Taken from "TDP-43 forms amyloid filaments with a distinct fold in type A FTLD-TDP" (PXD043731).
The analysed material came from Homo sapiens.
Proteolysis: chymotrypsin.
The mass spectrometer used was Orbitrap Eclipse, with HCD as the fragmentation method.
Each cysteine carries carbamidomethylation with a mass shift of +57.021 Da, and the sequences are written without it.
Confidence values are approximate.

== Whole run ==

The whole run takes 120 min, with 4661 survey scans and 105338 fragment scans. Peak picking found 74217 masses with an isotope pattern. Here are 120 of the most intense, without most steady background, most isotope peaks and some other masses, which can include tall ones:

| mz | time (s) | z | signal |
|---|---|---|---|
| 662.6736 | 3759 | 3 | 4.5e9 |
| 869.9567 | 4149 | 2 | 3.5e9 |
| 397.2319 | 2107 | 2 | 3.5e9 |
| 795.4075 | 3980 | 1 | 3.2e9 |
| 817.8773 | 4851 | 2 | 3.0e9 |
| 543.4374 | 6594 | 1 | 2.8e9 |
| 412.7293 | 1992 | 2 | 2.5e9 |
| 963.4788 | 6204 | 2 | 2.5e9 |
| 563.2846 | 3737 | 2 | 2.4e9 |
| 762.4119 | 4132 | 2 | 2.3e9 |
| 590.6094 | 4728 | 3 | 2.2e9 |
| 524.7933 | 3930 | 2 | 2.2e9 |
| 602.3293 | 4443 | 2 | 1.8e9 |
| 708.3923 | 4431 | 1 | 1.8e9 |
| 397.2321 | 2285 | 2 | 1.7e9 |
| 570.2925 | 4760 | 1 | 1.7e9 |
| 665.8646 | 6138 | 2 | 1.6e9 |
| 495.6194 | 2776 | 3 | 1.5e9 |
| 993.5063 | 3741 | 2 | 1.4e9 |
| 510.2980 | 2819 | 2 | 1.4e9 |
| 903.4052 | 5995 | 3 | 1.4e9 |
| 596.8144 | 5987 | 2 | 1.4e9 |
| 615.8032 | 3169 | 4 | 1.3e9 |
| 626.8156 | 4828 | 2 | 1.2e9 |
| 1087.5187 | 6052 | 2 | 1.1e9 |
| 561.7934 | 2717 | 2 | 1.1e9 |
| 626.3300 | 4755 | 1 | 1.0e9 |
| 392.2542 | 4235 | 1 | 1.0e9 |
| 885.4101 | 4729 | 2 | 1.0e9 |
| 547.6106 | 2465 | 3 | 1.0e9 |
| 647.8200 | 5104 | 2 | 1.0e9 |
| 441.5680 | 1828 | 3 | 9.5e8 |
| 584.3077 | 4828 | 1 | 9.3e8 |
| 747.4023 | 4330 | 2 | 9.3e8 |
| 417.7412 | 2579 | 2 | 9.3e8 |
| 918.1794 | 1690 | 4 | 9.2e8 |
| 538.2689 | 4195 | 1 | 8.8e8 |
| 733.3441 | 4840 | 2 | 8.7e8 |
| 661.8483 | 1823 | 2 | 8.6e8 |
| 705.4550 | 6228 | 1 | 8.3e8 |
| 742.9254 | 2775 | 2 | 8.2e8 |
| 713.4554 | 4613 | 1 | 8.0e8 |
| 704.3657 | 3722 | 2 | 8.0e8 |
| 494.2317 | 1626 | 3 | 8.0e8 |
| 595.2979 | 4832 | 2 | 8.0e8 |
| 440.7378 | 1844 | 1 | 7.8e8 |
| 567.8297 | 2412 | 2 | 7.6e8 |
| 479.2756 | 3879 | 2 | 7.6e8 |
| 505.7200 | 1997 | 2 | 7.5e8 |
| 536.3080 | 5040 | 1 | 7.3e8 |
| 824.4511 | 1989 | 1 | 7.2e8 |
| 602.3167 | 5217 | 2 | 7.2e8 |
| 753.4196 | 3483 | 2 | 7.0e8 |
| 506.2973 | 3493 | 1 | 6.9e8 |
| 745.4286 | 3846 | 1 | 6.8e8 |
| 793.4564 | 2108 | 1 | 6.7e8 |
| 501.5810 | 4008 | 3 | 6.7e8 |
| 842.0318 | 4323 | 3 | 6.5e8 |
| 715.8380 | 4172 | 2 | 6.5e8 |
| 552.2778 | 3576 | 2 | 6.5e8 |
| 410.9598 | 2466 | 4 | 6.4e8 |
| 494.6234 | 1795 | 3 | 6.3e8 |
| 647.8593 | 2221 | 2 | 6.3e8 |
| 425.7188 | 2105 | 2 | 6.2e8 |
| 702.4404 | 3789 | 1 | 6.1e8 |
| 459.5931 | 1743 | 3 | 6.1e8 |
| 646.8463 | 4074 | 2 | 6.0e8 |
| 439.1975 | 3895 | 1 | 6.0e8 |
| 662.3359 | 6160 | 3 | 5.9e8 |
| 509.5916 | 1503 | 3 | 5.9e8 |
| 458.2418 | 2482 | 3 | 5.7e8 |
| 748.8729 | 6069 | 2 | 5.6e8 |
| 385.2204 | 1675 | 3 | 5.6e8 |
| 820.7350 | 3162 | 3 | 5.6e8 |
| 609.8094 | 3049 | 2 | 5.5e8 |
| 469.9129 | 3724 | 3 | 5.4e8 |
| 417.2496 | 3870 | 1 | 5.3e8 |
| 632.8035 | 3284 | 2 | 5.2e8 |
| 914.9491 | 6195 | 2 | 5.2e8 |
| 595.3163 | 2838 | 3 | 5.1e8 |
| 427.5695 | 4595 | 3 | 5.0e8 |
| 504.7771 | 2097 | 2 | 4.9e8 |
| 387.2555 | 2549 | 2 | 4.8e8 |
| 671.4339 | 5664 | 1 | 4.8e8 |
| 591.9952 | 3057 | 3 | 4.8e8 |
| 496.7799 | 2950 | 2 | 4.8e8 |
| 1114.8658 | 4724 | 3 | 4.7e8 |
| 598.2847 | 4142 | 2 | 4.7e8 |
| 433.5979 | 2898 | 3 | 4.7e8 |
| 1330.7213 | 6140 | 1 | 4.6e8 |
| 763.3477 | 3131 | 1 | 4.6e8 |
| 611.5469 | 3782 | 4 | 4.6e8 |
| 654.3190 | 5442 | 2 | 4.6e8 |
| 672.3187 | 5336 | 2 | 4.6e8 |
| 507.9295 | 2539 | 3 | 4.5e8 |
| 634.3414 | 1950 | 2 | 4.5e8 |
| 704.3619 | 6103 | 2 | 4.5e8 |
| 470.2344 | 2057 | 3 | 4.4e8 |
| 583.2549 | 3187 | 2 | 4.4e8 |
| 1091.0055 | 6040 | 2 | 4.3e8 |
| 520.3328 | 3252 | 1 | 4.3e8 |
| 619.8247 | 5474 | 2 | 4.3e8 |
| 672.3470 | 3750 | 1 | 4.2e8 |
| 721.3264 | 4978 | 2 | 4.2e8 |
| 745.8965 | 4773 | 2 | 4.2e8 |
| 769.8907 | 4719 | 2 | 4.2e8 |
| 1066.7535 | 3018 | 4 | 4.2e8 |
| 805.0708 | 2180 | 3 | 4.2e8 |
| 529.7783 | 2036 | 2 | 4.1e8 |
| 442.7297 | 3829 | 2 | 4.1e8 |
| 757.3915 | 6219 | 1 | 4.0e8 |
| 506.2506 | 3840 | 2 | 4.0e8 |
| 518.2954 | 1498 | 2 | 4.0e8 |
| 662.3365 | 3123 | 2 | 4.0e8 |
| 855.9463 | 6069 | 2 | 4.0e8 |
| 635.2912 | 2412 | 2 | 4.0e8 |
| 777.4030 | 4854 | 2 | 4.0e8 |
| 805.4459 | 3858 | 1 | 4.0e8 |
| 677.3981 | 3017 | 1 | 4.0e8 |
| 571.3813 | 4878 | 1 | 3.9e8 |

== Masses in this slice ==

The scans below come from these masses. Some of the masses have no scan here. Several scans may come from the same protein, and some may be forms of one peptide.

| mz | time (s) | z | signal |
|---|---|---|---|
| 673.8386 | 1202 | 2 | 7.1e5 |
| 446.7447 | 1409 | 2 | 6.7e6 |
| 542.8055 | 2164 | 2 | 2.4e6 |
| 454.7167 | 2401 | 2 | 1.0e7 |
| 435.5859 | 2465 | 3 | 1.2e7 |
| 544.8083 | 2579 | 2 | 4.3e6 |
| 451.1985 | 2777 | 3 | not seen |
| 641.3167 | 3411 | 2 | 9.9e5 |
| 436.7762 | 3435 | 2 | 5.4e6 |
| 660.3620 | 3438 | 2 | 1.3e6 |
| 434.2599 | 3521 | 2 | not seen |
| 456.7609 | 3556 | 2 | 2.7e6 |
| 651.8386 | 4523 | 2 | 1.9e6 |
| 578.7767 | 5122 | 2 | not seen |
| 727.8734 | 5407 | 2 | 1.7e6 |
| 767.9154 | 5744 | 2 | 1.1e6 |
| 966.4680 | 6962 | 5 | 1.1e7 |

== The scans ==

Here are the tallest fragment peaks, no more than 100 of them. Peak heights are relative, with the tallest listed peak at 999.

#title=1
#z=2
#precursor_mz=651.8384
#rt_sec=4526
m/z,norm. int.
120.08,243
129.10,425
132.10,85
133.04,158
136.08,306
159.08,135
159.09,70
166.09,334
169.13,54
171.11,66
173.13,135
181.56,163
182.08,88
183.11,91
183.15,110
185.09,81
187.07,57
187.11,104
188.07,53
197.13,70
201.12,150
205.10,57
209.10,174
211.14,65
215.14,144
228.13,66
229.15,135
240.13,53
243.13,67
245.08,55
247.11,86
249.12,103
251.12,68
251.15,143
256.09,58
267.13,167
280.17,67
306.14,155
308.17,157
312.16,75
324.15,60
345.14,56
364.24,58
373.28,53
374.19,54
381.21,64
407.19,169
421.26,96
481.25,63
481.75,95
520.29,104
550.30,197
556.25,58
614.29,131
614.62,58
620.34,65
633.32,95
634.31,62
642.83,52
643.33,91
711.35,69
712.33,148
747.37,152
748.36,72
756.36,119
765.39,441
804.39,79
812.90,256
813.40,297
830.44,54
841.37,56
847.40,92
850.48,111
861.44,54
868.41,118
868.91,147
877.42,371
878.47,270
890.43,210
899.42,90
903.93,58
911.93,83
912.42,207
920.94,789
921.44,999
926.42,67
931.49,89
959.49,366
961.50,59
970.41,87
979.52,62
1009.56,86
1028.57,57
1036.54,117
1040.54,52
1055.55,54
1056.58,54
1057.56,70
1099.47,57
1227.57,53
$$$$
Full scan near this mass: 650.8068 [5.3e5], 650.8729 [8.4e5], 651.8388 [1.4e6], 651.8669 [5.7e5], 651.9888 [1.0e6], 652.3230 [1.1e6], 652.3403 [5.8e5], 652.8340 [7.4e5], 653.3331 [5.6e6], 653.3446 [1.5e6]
Interpretation: HAVLETNLTGTF, probability 99%
Peak identities: 120.08 (immonium F), 166.09 (y1), 209.10 (b2), 249.12 (y2-H2O), 267.13 (y2), 306.14 (y3-H2O), 308.17 (b3), 324.15 (y3), 374.19 (b7-H2O++), 407.19 (y4-H2O), 421.26 (b4), 481.25 (b9-H2O++), 481.75 (b9-NH3++), 550.30 (b5), 634.31 (y6-H2O), 642.83 (p-H2O++), 643.33 (p-NH3++), 747.37 (b7-H2O), 748.36 (b7-NH3), 765.39 (b7), 850.48 (a8), 861.44 (b8-NH3), 878.47 (b8), 961.50 (b9-H2O), 979.52 (b9), 1036.54 (b10)

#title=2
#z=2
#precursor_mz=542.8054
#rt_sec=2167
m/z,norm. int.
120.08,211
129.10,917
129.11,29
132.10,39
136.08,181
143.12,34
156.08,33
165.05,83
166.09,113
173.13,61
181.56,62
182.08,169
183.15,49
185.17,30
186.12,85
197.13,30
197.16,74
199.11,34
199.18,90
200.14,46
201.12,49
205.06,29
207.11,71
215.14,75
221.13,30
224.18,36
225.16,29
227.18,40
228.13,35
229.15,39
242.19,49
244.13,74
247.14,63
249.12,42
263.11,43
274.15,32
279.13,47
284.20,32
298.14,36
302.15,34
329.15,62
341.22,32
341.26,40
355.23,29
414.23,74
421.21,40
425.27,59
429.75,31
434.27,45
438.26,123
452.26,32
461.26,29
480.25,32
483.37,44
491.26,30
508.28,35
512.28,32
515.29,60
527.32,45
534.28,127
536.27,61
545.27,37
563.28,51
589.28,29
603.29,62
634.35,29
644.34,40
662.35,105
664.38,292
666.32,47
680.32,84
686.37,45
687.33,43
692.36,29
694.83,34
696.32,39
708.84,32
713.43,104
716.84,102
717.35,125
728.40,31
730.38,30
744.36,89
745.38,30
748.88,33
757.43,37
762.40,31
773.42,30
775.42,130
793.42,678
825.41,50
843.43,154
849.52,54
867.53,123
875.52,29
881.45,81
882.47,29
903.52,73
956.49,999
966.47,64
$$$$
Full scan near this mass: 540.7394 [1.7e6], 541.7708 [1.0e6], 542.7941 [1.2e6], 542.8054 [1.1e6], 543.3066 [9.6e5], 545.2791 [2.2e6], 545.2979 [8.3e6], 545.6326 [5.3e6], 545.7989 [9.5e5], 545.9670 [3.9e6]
Interpretation: KLVGKETFY, probability 99%
Peak identities: 120.08 (immonium F), 136.08 (immonium Y), 182.08 (y1), 224.18 (b2-H2O), 225.16 (b2-NH3), 242.19 (b2), 329.15 (y2), 341.26 (b3), 687.33 (y5), 744.36 (y6), 825.41 (y7-H2O), 843.43 (y7), 903.52 (b8)

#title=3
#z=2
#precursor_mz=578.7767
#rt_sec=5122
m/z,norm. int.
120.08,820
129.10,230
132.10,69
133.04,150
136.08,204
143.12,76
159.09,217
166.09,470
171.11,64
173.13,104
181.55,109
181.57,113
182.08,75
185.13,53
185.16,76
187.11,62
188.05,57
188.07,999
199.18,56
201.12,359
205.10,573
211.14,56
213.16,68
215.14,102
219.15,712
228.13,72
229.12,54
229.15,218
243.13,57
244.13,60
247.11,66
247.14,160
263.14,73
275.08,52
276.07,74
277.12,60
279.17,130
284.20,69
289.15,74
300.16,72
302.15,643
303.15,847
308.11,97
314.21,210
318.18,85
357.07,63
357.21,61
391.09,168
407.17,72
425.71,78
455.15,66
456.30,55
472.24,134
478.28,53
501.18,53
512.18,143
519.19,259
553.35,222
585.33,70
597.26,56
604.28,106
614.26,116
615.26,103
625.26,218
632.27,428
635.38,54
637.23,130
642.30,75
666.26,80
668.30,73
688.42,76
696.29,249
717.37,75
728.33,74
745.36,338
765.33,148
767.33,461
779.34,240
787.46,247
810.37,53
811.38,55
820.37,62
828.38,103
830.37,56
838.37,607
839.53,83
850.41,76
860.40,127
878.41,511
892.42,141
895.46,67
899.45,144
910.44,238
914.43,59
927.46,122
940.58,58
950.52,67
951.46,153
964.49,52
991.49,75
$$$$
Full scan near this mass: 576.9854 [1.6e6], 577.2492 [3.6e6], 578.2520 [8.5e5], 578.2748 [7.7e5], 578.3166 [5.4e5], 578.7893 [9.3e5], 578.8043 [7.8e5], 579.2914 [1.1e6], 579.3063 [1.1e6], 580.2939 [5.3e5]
Interpretation: SDDHGLAAALW via the M+1 peak, probability 99%
Peak identities: 159.09 (immonium W), 205.10 (y1), 318.18 (y2), 455.15 (b4), 512.18 (b5), 597.26 (a6), 625.26 (b6), 668.30 (a7), 696.29 (b7), 767.33 (b8), 838.37 (b9), 951.46 (b10)

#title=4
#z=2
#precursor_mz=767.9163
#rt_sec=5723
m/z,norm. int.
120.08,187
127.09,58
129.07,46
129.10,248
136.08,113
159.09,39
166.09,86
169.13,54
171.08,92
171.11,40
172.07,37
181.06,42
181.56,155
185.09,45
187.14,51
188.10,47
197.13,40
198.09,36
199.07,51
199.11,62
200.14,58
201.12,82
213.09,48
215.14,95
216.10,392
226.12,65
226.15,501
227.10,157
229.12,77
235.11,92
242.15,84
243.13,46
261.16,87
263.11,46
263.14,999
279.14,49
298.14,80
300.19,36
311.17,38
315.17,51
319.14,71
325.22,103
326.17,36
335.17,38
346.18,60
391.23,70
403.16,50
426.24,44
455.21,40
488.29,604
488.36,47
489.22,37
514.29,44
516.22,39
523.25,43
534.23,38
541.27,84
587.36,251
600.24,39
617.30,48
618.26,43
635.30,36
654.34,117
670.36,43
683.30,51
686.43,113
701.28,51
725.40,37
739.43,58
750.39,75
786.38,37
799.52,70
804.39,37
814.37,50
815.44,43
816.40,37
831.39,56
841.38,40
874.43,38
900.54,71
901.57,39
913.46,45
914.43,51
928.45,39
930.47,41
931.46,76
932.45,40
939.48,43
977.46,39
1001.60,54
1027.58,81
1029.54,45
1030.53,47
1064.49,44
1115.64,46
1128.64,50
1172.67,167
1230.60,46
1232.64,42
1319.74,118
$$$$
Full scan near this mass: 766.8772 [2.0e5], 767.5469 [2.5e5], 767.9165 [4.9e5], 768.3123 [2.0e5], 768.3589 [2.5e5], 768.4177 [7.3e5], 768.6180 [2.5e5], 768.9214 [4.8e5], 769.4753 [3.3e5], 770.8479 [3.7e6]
Interpretation: TNFGNTTIVVPKPF, probability 99%
Peak identities: 120.08 (immonium F), 166.09 (y1), 169.13 (internal-VP-CO), 172.07 (internal-GN), 187.14 (internal-TI-CO), 188.10 (a2), 197.13 (internal-VP), 198.09 (b2-H2O), 199.07 (b2-NH3), 215.14 (internal-TI), 216.10 (b2), 226.15 (internal-PK), 263.14 (y2), 319.14 (internal-NFG), 325.22 (internal-VPK), 335.17 (a3), 391.23 (y3), 403.16 (b4-NH3), 488.29 (y4), 516.22 (b5-H2O), 534.23 (b5), 587.36 (y5), 618.26 (b6-NH3), 686.43 (y6), 799.52 (y7), 831.39 (b8-H2O), 930.47 (b9-H2O), 931.46 (b9-NH3), 1001.60 (y9), 1029.54 (b10-H2O), 1030.53 (b10-NH3), 1115.64 (y10), 1172.67 (y11), 1319.74 (y12)

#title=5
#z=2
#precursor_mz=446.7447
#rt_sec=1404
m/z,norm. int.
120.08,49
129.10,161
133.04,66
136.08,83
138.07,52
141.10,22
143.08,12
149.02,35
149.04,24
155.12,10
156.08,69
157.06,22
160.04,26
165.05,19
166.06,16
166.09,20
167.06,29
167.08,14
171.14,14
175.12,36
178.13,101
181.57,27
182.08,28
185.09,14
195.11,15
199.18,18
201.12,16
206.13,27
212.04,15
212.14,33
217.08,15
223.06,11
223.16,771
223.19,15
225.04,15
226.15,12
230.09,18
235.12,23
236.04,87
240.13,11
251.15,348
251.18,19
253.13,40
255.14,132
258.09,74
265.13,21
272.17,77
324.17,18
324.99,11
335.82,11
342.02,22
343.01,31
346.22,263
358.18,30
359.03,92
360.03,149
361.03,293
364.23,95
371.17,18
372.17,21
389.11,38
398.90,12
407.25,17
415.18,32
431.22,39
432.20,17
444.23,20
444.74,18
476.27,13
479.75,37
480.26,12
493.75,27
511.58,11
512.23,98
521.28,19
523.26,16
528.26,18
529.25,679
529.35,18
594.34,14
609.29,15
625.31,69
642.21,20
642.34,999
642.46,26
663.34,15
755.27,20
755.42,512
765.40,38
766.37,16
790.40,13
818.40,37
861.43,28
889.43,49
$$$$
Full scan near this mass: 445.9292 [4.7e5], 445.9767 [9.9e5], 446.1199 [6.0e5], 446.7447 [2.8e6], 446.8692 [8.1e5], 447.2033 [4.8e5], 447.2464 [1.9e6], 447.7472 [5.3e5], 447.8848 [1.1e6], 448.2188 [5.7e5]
Interpretation: HIIPCPR, probability 90%; or HLLPCRP, probability 10%
Peak identities for the first candidate: 133.04 (immonium C(cam)), 175.12 (y1), 223.16 (a2), 230.09 (internal-PC-CO), 251.15 (b2), 255.14 (y2-NH3), 258.09 (internal-PC), 265.13 (y4++), 272.17 (y2), 346.22 (b3-H2O), 364.23 (b3), 371.17 (internal-IPC), 415.18 (y3-NH3), 432.20 (y3), 512.23 (y4-NH3), 529.25 (y4), 625.31 (y5-NH3), 642.34 (y5), 755.42 (y6)

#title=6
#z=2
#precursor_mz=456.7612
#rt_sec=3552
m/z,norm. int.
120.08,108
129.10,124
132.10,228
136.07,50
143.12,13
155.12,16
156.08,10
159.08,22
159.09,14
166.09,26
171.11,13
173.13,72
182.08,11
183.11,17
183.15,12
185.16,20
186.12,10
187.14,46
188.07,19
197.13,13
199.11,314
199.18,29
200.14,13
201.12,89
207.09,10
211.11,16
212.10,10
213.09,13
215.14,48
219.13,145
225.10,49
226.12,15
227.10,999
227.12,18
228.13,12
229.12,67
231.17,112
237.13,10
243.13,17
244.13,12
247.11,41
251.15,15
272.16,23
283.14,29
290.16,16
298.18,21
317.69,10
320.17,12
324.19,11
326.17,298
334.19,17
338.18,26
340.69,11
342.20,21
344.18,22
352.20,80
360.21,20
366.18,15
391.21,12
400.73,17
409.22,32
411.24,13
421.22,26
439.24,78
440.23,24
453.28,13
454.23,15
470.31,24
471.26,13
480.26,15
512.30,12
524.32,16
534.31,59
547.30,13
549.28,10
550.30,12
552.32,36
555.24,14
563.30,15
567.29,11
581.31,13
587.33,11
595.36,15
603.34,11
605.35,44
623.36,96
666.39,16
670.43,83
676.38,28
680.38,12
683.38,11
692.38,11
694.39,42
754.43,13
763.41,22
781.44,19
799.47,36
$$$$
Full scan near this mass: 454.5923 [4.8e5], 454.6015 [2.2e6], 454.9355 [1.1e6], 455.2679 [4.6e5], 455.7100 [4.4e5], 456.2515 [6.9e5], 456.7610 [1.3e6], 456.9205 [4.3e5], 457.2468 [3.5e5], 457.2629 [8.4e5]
Interpretation: TLHSLAASL, probability 99%
Peak identities: 132.10 (y1), 187.14 (a2), 197.13 (b2-H2O), 201.12 (y2-H2O), 215.14 (b2), 219.13 (y2), 272.16 (y3-H2O), 320.17 (internal-LHS-H2O), 334.19 (b3-H2O), 338.18 (internal-LHS), 340.69 (y7-H2O++), 352.20 (b3), 391.21 (b8++), 409.22 (internal-HSLA), 421.22 (b4-H2O), 439.24 (b4), 524.32 (a5), 534.31 (b5-H2O), 552.32 (b5), 595.36 (a6), 605.35 (b6-H2O), 623.36 (b6), 666.39 (a7), 676.38 (b7-H2O), 680.38 (y7-H2O), 694.39 (b7), 763.41 (b8-H2O)

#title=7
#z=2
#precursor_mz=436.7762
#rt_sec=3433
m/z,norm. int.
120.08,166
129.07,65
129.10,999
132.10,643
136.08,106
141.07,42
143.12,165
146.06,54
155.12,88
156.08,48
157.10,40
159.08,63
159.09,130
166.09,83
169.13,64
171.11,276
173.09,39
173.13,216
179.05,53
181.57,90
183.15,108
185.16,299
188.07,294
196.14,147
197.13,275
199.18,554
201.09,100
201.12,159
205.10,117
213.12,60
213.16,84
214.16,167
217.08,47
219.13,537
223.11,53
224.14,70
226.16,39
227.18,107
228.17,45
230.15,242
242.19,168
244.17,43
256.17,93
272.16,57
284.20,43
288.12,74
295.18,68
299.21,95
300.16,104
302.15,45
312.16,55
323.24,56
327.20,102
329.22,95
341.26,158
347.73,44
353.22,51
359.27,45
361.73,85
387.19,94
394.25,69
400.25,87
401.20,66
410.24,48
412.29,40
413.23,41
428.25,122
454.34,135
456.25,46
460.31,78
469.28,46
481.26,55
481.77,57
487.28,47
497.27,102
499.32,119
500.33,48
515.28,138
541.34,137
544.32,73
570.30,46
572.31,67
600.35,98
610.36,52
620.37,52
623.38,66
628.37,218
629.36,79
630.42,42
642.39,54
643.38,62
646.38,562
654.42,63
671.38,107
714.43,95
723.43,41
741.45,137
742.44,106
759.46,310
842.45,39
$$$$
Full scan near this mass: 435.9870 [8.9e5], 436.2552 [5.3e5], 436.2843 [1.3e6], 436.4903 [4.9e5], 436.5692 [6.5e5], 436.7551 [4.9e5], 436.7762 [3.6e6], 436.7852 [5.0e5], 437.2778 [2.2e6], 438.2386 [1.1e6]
Interpretation: ILNSLISL, probability 40%; or ILKVAESL, probability 30%; or LKVIAESL, probability 20%
Peak identities for the first candidate: 132.10 (y1), 199.18 (a2), 201.12 (y2-H2O), 219.13 (y2), 227.18 (b2), 400.25 (a4), 410.24 (b4-H2O), 428.25 (b4), 541.34 (b5), 628.37 (y6-H2O), 646.38 (y6), 654.42 (b6), 741.45 (b7), 742.44 (y7-NH3), 759.46 (y7)

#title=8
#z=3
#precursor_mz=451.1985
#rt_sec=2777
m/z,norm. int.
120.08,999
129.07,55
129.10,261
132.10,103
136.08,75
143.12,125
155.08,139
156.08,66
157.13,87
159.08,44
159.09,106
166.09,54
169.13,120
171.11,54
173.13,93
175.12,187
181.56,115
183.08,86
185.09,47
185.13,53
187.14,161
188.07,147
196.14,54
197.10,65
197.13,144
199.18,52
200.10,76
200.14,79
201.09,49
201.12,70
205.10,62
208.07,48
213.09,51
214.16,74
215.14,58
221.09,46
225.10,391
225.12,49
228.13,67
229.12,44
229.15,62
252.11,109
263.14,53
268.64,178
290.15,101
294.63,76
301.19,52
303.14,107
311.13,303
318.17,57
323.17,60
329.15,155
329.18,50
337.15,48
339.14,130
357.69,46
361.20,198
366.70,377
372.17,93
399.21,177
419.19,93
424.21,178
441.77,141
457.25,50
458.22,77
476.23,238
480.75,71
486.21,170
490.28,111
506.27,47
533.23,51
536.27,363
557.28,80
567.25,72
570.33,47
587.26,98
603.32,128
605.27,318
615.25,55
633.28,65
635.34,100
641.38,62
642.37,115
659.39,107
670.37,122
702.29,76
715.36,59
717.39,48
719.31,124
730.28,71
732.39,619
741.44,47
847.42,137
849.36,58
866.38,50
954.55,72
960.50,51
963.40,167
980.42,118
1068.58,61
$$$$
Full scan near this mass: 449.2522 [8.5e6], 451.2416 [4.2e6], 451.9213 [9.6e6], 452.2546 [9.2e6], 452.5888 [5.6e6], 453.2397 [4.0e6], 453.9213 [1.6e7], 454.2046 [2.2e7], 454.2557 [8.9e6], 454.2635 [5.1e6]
Interpretation: FSHNFNEDRW, probability 99%
Peak identities: 120.08 (immonium F), 159.09 (immonium W), 205.10 (y1), 339.14 (internal-SHN), 361.20 (y2), 372.17 (b3), 458.22 (y3-H2O), 476.23 (y3), 486.21 (b4), 587.26 (y4-H2O), 605.27 (y4), 633.28 (b5), 702.29 (y5-NH3), 719.31 (y5), 849.36 (y6-NH3), 866.38 (y6), 963.40 (y7-NH3), 980.42 (y7)

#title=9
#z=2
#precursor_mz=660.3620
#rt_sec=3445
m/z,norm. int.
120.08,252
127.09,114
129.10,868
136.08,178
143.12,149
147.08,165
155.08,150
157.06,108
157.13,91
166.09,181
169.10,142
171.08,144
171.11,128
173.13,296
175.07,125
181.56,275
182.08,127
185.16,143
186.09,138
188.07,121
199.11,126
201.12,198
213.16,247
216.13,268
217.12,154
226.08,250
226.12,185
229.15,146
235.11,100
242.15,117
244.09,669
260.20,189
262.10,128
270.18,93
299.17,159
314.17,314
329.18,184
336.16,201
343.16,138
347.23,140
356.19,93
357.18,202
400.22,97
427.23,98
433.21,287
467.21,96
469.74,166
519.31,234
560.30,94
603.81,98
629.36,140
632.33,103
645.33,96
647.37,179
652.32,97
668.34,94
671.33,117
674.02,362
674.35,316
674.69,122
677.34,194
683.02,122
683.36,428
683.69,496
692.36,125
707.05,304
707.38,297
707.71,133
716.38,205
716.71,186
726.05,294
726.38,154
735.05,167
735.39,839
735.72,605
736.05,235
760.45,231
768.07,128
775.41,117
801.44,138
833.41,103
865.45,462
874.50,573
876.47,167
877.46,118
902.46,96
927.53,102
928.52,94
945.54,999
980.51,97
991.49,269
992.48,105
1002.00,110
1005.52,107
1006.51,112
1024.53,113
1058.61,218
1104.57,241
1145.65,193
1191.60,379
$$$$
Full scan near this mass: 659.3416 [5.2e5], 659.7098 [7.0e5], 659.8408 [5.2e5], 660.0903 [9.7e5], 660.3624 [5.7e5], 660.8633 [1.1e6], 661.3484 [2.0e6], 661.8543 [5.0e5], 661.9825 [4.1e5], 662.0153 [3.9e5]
Interpretation: SSSIANLQTASKL, probability 99%
Peak identities: 147.08 (a2), 157.06 (b2-H2O), 175.07 (b2), 244.09 (b3-H2O), 260.20 (y2), 262.10 (b3), 299.17 (internal-IAN), 347.23 (y3), 356.19 (internal-NLQ), 357.18 (b4-H2O), 427.23 (internal-ANLQ), 519.31 (y5), 629.36 (y6-H2O), 647.37 (y6), 760.45 (y7), 874.50 (y8), 902.46 (b9), 927.53 (y9-H2O), 928.52 (y9-NH3), 945.54 (y9), 1058.61 (y10), 1145.65 (y11)

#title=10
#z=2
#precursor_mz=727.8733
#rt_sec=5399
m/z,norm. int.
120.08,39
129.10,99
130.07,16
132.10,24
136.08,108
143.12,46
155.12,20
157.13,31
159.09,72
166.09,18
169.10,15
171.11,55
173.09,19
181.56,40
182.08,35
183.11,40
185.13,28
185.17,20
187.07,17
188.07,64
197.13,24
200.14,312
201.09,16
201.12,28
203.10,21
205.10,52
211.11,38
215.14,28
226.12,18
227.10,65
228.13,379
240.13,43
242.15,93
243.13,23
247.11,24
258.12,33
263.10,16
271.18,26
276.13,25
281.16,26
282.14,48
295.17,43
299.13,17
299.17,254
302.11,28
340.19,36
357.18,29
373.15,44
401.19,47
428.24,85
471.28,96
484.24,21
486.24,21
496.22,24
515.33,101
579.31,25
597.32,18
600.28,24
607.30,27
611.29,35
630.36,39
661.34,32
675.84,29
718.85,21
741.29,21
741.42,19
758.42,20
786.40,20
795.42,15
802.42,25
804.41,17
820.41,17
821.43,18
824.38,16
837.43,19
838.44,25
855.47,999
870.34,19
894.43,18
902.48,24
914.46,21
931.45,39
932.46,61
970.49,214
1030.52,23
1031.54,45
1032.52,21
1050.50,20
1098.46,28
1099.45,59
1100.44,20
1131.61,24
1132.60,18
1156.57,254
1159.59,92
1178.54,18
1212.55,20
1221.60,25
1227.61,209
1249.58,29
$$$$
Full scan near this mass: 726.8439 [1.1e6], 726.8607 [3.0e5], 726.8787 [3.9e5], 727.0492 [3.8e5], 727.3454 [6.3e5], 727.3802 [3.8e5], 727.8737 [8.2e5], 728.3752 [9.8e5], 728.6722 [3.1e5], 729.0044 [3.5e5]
Interpretation: NLAWDPQDNRLL, probability 99%
Peak identities: 132.10 (y1), 157.13 (internal-LA-CO), 159.09 (immonium W), 185.13 (internal-LA), 200.14 (a2), 211.11 (b2-NH3), 226.12 (internal-PQ), 228.13 (b2), 258.12 (internal-AW), 271.18 (a3), 281.16 (b3-H2O), 282.14 (b3-NH3), 299.17 (b3), 302.11 (internal-WD), 373.15 (internal-AWD), 428.24 (y7++), 515.33 (y4), 600.28 (b5), 611.29 (internal-PQDNR), 630.36 (y5), 758.42 (y6), 838.44 (y7-NH3), 855.47 (y7), 970.49 (y8), 1156.57 (y9), 1227.61 (y10)

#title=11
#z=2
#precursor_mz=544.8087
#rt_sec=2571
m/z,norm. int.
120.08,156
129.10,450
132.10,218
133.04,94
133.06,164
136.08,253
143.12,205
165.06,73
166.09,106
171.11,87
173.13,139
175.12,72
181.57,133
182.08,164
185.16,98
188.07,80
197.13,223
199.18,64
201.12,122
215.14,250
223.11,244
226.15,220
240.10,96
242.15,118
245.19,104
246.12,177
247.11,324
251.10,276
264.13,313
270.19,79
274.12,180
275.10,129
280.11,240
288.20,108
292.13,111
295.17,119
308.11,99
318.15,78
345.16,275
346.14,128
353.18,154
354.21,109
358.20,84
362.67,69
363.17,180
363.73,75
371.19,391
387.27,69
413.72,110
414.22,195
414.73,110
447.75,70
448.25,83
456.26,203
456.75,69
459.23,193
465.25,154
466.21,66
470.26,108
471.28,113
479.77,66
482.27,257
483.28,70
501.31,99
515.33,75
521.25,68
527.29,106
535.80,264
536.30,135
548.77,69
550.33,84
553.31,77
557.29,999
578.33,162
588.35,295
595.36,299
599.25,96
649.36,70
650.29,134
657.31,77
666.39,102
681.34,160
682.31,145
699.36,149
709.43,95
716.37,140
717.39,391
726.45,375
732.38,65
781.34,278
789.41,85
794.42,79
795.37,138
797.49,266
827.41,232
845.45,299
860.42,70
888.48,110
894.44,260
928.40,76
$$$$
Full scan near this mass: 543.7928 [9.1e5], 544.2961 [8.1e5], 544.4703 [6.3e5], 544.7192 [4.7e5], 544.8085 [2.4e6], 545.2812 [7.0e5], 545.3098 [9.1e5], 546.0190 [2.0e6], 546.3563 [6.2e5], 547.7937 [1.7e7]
Interpretation: QYAPKQQLL, probability 99%
Peak identities: 132.10 (y1), 136.08 (immonium Y), 245.19 (y2), 264.13 (a2), 274.12 (b2-H2O), 275.10 (b2-NH3), 292.13 (b2), 345.16 (b3-H2O), 346.14 (b3-NH3), 354.21 (internal-PKQ), 363.17 (b3), 363.73 (y6++), 413.72 (b7-H2O++), 470.26 (b8-H2O++), 482.27 (internal-PKQQ), 535.80 (p-H2O++), 536.30 (p-NH3++), 595.36 (internal-PKQQL), 709.43 (y6-NH3), 716.37 (b6), 726.45 (y6), 797.49 (y7), 827.41 (b7-NH3)

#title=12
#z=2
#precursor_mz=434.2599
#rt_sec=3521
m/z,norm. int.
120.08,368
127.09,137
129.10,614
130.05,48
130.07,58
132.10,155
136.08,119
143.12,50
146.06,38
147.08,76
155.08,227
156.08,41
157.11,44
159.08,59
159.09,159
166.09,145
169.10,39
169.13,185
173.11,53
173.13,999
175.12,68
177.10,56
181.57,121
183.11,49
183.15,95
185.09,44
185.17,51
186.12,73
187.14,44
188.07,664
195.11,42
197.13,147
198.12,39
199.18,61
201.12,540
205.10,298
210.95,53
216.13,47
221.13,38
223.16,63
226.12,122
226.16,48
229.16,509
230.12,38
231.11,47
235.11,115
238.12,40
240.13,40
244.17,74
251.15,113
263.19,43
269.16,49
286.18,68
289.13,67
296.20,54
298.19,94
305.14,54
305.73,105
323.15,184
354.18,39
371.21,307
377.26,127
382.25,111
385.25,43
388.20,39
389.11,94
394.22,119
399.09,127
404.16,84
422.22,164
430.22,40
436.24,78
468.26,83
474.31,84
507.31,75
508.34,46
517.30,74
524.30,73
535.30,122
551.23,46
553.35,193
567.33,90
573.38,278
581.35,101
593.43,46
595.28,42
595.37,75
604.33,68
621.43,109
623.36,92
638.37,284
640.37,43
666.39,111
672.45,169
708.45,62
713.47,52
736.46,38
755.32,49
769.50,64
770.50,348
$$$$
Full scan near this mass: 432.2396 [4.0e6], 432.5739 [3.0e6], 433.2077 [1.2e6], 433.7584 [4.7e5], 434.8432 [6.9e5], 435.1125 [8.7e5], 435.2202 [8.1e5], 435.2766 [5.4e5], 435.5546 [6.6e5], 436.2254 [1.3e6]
Interpretation: RVDPIGPL via the M+1 peak, probability 75%; or anything else, probability 25%
Peak identities: 132.10 (y1), 226.12 (b4-NH3++), 229.16 (y2), 286.18 (y3), 354.18 (b3-NH3), 371.21 (b3), 468.26 (b4), 553.35 (a5), 581.35 (b5), 638.37 (b6)

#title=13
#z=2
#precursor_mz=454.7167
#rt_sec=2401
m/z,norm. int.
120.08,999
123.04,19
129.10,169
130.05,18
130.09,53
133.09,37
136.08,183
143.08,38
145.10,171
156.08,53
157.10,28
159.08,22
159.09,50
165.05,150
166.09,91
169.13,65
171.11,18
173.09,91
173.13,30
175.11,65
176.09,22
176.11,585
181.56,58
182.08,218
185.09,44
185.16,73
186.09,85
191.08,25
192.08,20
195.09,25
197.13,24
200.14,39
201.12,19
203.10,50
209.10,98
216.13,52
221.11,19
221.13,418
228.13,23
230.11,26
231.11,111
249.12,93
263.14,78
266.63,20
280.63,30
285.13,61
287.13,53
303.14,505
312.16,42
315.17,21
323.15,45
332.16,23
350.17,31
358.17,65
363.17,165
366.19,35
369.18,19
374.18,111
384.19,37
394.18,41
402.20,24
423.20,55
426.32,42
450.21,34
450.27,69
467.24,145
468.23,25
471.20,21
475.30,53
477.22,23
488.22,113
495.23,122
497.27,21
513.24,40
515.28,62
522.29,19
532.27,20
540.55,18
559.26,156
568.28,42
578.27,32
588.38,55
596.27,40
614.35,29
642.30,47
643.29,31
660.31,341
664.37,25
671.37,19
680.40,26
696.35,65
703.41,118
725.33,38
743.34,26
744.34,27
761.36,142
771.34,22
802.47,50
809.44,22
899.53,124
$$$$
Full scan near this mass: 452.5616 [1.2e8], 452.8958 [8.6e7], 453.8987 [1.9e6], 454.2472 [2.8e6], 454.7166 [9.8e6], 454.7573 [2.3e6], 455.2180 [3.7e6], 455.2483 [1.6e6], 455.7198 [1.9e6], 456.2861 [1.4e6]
Interpretation: FTTANAHF, probability 99%
Peak identities: 120.08 (immonium F), 145.10 (internal-TA-CO), 166.09 (y1), 173.09 (internal-TA), 175.11 (internal-TT-CO), 185.09 (internal-TT-H2O), 203.10 (internal-TT), 209.10 (internal-AH), 221.13 (a2), 231.11 (b2-H2O), 249.12 (b2), 285.13 (y2-H2O), 287.13 (internal-TAN), 303.14 (y2), 323.15 (internal-NAH), 332.16 (b3-H2O), 350.17 (b3), 358.17 (internal-TANA), 363.17 (b7-H2O++), 374.18 (y3), 394.18 (internal-ANAH), 471.20 (y4-NH3), 488.22 (y4), 559.26 (y5), 642.30 (y6-H2O), 643.29 (y6-NH3), 660.31 (y6), 725.33 (b7-H2O), 743.34 (b7), 761.36 (y7)

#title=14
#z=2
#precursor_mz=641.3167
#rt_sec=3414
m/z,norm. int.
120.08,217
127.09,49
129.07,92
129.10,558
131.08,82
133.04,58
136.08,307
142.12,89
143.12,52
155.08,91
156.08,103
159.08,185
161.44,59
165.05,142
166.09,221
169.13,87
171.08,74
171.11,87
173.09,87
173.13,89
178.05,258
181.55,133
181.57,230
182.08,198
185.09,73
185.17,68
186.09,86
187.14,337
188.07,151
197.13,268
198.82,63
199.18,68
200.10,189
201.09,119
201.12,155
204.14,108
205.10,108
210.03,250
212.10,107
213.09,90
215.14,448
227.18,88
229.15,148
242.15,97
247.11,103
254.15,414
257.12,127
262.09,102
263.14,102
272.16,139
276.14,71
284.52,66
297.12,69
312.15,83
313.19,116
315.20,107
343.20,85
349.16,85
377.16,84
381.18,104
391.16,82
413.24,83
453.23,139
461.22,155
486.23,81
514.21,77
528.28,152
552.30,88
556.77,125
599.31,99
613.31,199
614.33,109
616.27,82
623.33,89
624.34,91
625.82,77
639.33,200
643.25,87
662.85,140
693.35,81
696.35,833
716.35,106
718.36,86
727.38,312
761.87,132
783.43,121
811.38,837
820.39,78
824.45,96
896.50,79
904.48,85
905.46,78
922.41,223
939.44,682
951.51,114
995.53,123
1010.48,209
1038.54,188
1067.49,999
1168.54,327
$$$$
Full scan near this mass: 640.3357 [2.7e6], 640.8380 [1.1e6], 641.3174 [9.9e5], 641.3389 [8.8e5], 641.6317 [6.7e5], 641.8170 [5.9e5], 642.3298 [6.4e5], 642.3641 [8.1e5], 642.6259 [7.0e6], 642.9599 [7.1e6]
Interpretation: LTGAQDGSVRMF, probability 99%
Peak identities: 120.08 (immonium F), 129.07 (internal-GA), 131.08 (internal-TG-CO), 159.08 (internal-TG), 166.09 (y1), 187.14 (a2), 197.13 (b2-H2O), 200.10 (internal-AQ), 215.14 (b2), 254.15 (b3-H2O), 257.12 (internal-GAQ), 272.16 (b3), 297.12 (y2), 315.20 (a4), 343.20 (b4), 453.23 (y3), 461.22 (y8-H2O++), 552.30 (y4), 639.33 (y5), 696.35 (y6), 811.38 (y7), 922.41 (y8-NH3), 939.44 (y8), 1010.48 (y9), 1067.49 (y10), 1168.54 (y11)

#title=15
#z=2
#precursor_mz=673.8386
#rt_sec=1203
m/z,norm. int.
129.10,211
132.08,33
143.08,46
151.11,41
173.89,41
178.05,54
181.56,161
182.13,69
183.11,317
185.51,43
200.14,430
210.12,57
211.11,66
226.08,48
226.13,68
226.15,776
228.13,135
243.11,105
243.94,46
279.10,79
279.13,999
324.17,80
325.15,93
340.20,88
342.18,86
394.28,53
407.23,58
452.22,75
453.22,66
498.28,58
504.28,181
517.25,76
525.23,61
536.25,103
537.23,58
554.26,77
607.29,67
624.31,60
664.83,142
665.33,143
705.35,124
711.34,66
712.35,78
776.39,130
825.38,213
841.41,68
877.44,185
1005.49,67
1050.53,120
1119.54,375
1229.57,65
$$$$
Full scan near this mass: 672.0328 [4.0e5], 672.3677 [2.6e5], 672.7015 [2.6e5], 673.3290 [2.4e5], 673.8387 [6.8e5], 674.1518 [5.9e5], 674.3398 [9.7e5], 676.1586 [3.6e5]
Interpretation: QVNQTASNPKPY, probability 99%
Peak identities: 200.14 (a2), 210.12 (b2-H2O), 211.11 (b2-NH3), 226.15 (internal-PK), 228.13 (b2), 243.11 (internal-NQ), 279.13 (y2), 324.17 (b3-H2O), 325.15 (b3-NH3), 340.20 (internal-NPK), 342.18 (b3), 407.23 (y3), 452.22 (b4-H2O), 504.28 (y4), 554.26 (b5-NH3), 624.31 (b6-H2O), 664.83 (p-H2O++), 665.33 (p-H2O++ iso1), 705.35 (y6), 711.34 (b7-H2O), 776.39 (y7), 825.38 (b8-H2O), 877.44 (y8), 1050.53 (b10-H2O), 1119.54 (y10)

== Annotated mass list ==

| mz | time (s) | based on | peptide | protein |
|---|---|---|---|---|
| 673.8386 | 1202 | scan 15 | QVNQTASNPKPY | DMXL2 |
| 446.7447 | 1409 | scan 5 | HIIPCPR | DPAGT1 |
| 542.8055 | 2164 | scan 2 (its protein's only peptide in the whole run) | KLVGKETFY | FAIM (rests on one peptide) |
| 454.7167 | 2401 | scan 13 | FTTANAHF | DMXL2 |
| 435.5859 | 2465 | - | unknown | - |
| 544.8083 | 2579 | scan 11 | QYAPKQQLL | DMXL2 |
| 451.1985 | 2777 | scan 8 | FSHNFNEDRW | DMXL2 |
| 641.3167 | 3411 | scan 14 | LTGAQDGSVRMF | DMXL2 (or a close relative) |
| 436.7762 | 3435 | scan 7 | ILNSLISL (only a guess) | - |
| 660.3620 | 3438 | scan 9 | SSSIANLQTASKL | DMXL2 |
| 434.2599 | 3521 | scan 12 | RVDPIGPL via the M+1 peak (uncertain) | DMXL2, if the peptide is right |
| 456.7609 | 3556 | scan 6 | TLHSLAASL | DMXL2 |
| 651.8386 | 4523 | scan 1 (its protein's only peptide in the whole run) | HAVLETNLTGTF | PECR (rests on one peptide) |
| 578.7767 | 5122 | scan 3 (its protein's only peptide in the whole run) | SDDHGLAAALW via the M+1 peak | UQCC1 (rests on one peptide) |
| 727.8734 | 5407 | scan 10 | NLAWDPQDNRLL | DMXL2 |
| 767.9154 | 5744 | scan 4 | TNFGNTTIVVPKPF | DPAGT1 |
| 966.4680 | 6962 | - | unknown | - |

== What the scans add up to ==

- Scans 4 and 5: 2 peptides of UDP-N-acetylglucosamine--dolichyl-phosphate N-acetylglucosaminephosphotransferase (DPAGT1, Q9H3H5). These scans cover residues 142-155 and 295-301 of its 408 residues.
- Scans 6, 8, 9, 10, 11, 13, 14 and 15: 8 peptides of DmX-like protein 2 (DMXL2, Q8TDJ6). These scans cover residues 115-126, 958-970, 1695-1704, 1886-1893, 2255-2263, 2779-2790, 2834-2845 and 2907-2915 of its 3036 residues. 1 of the peptides could also come from a close relative. Scan 12 may belong here too.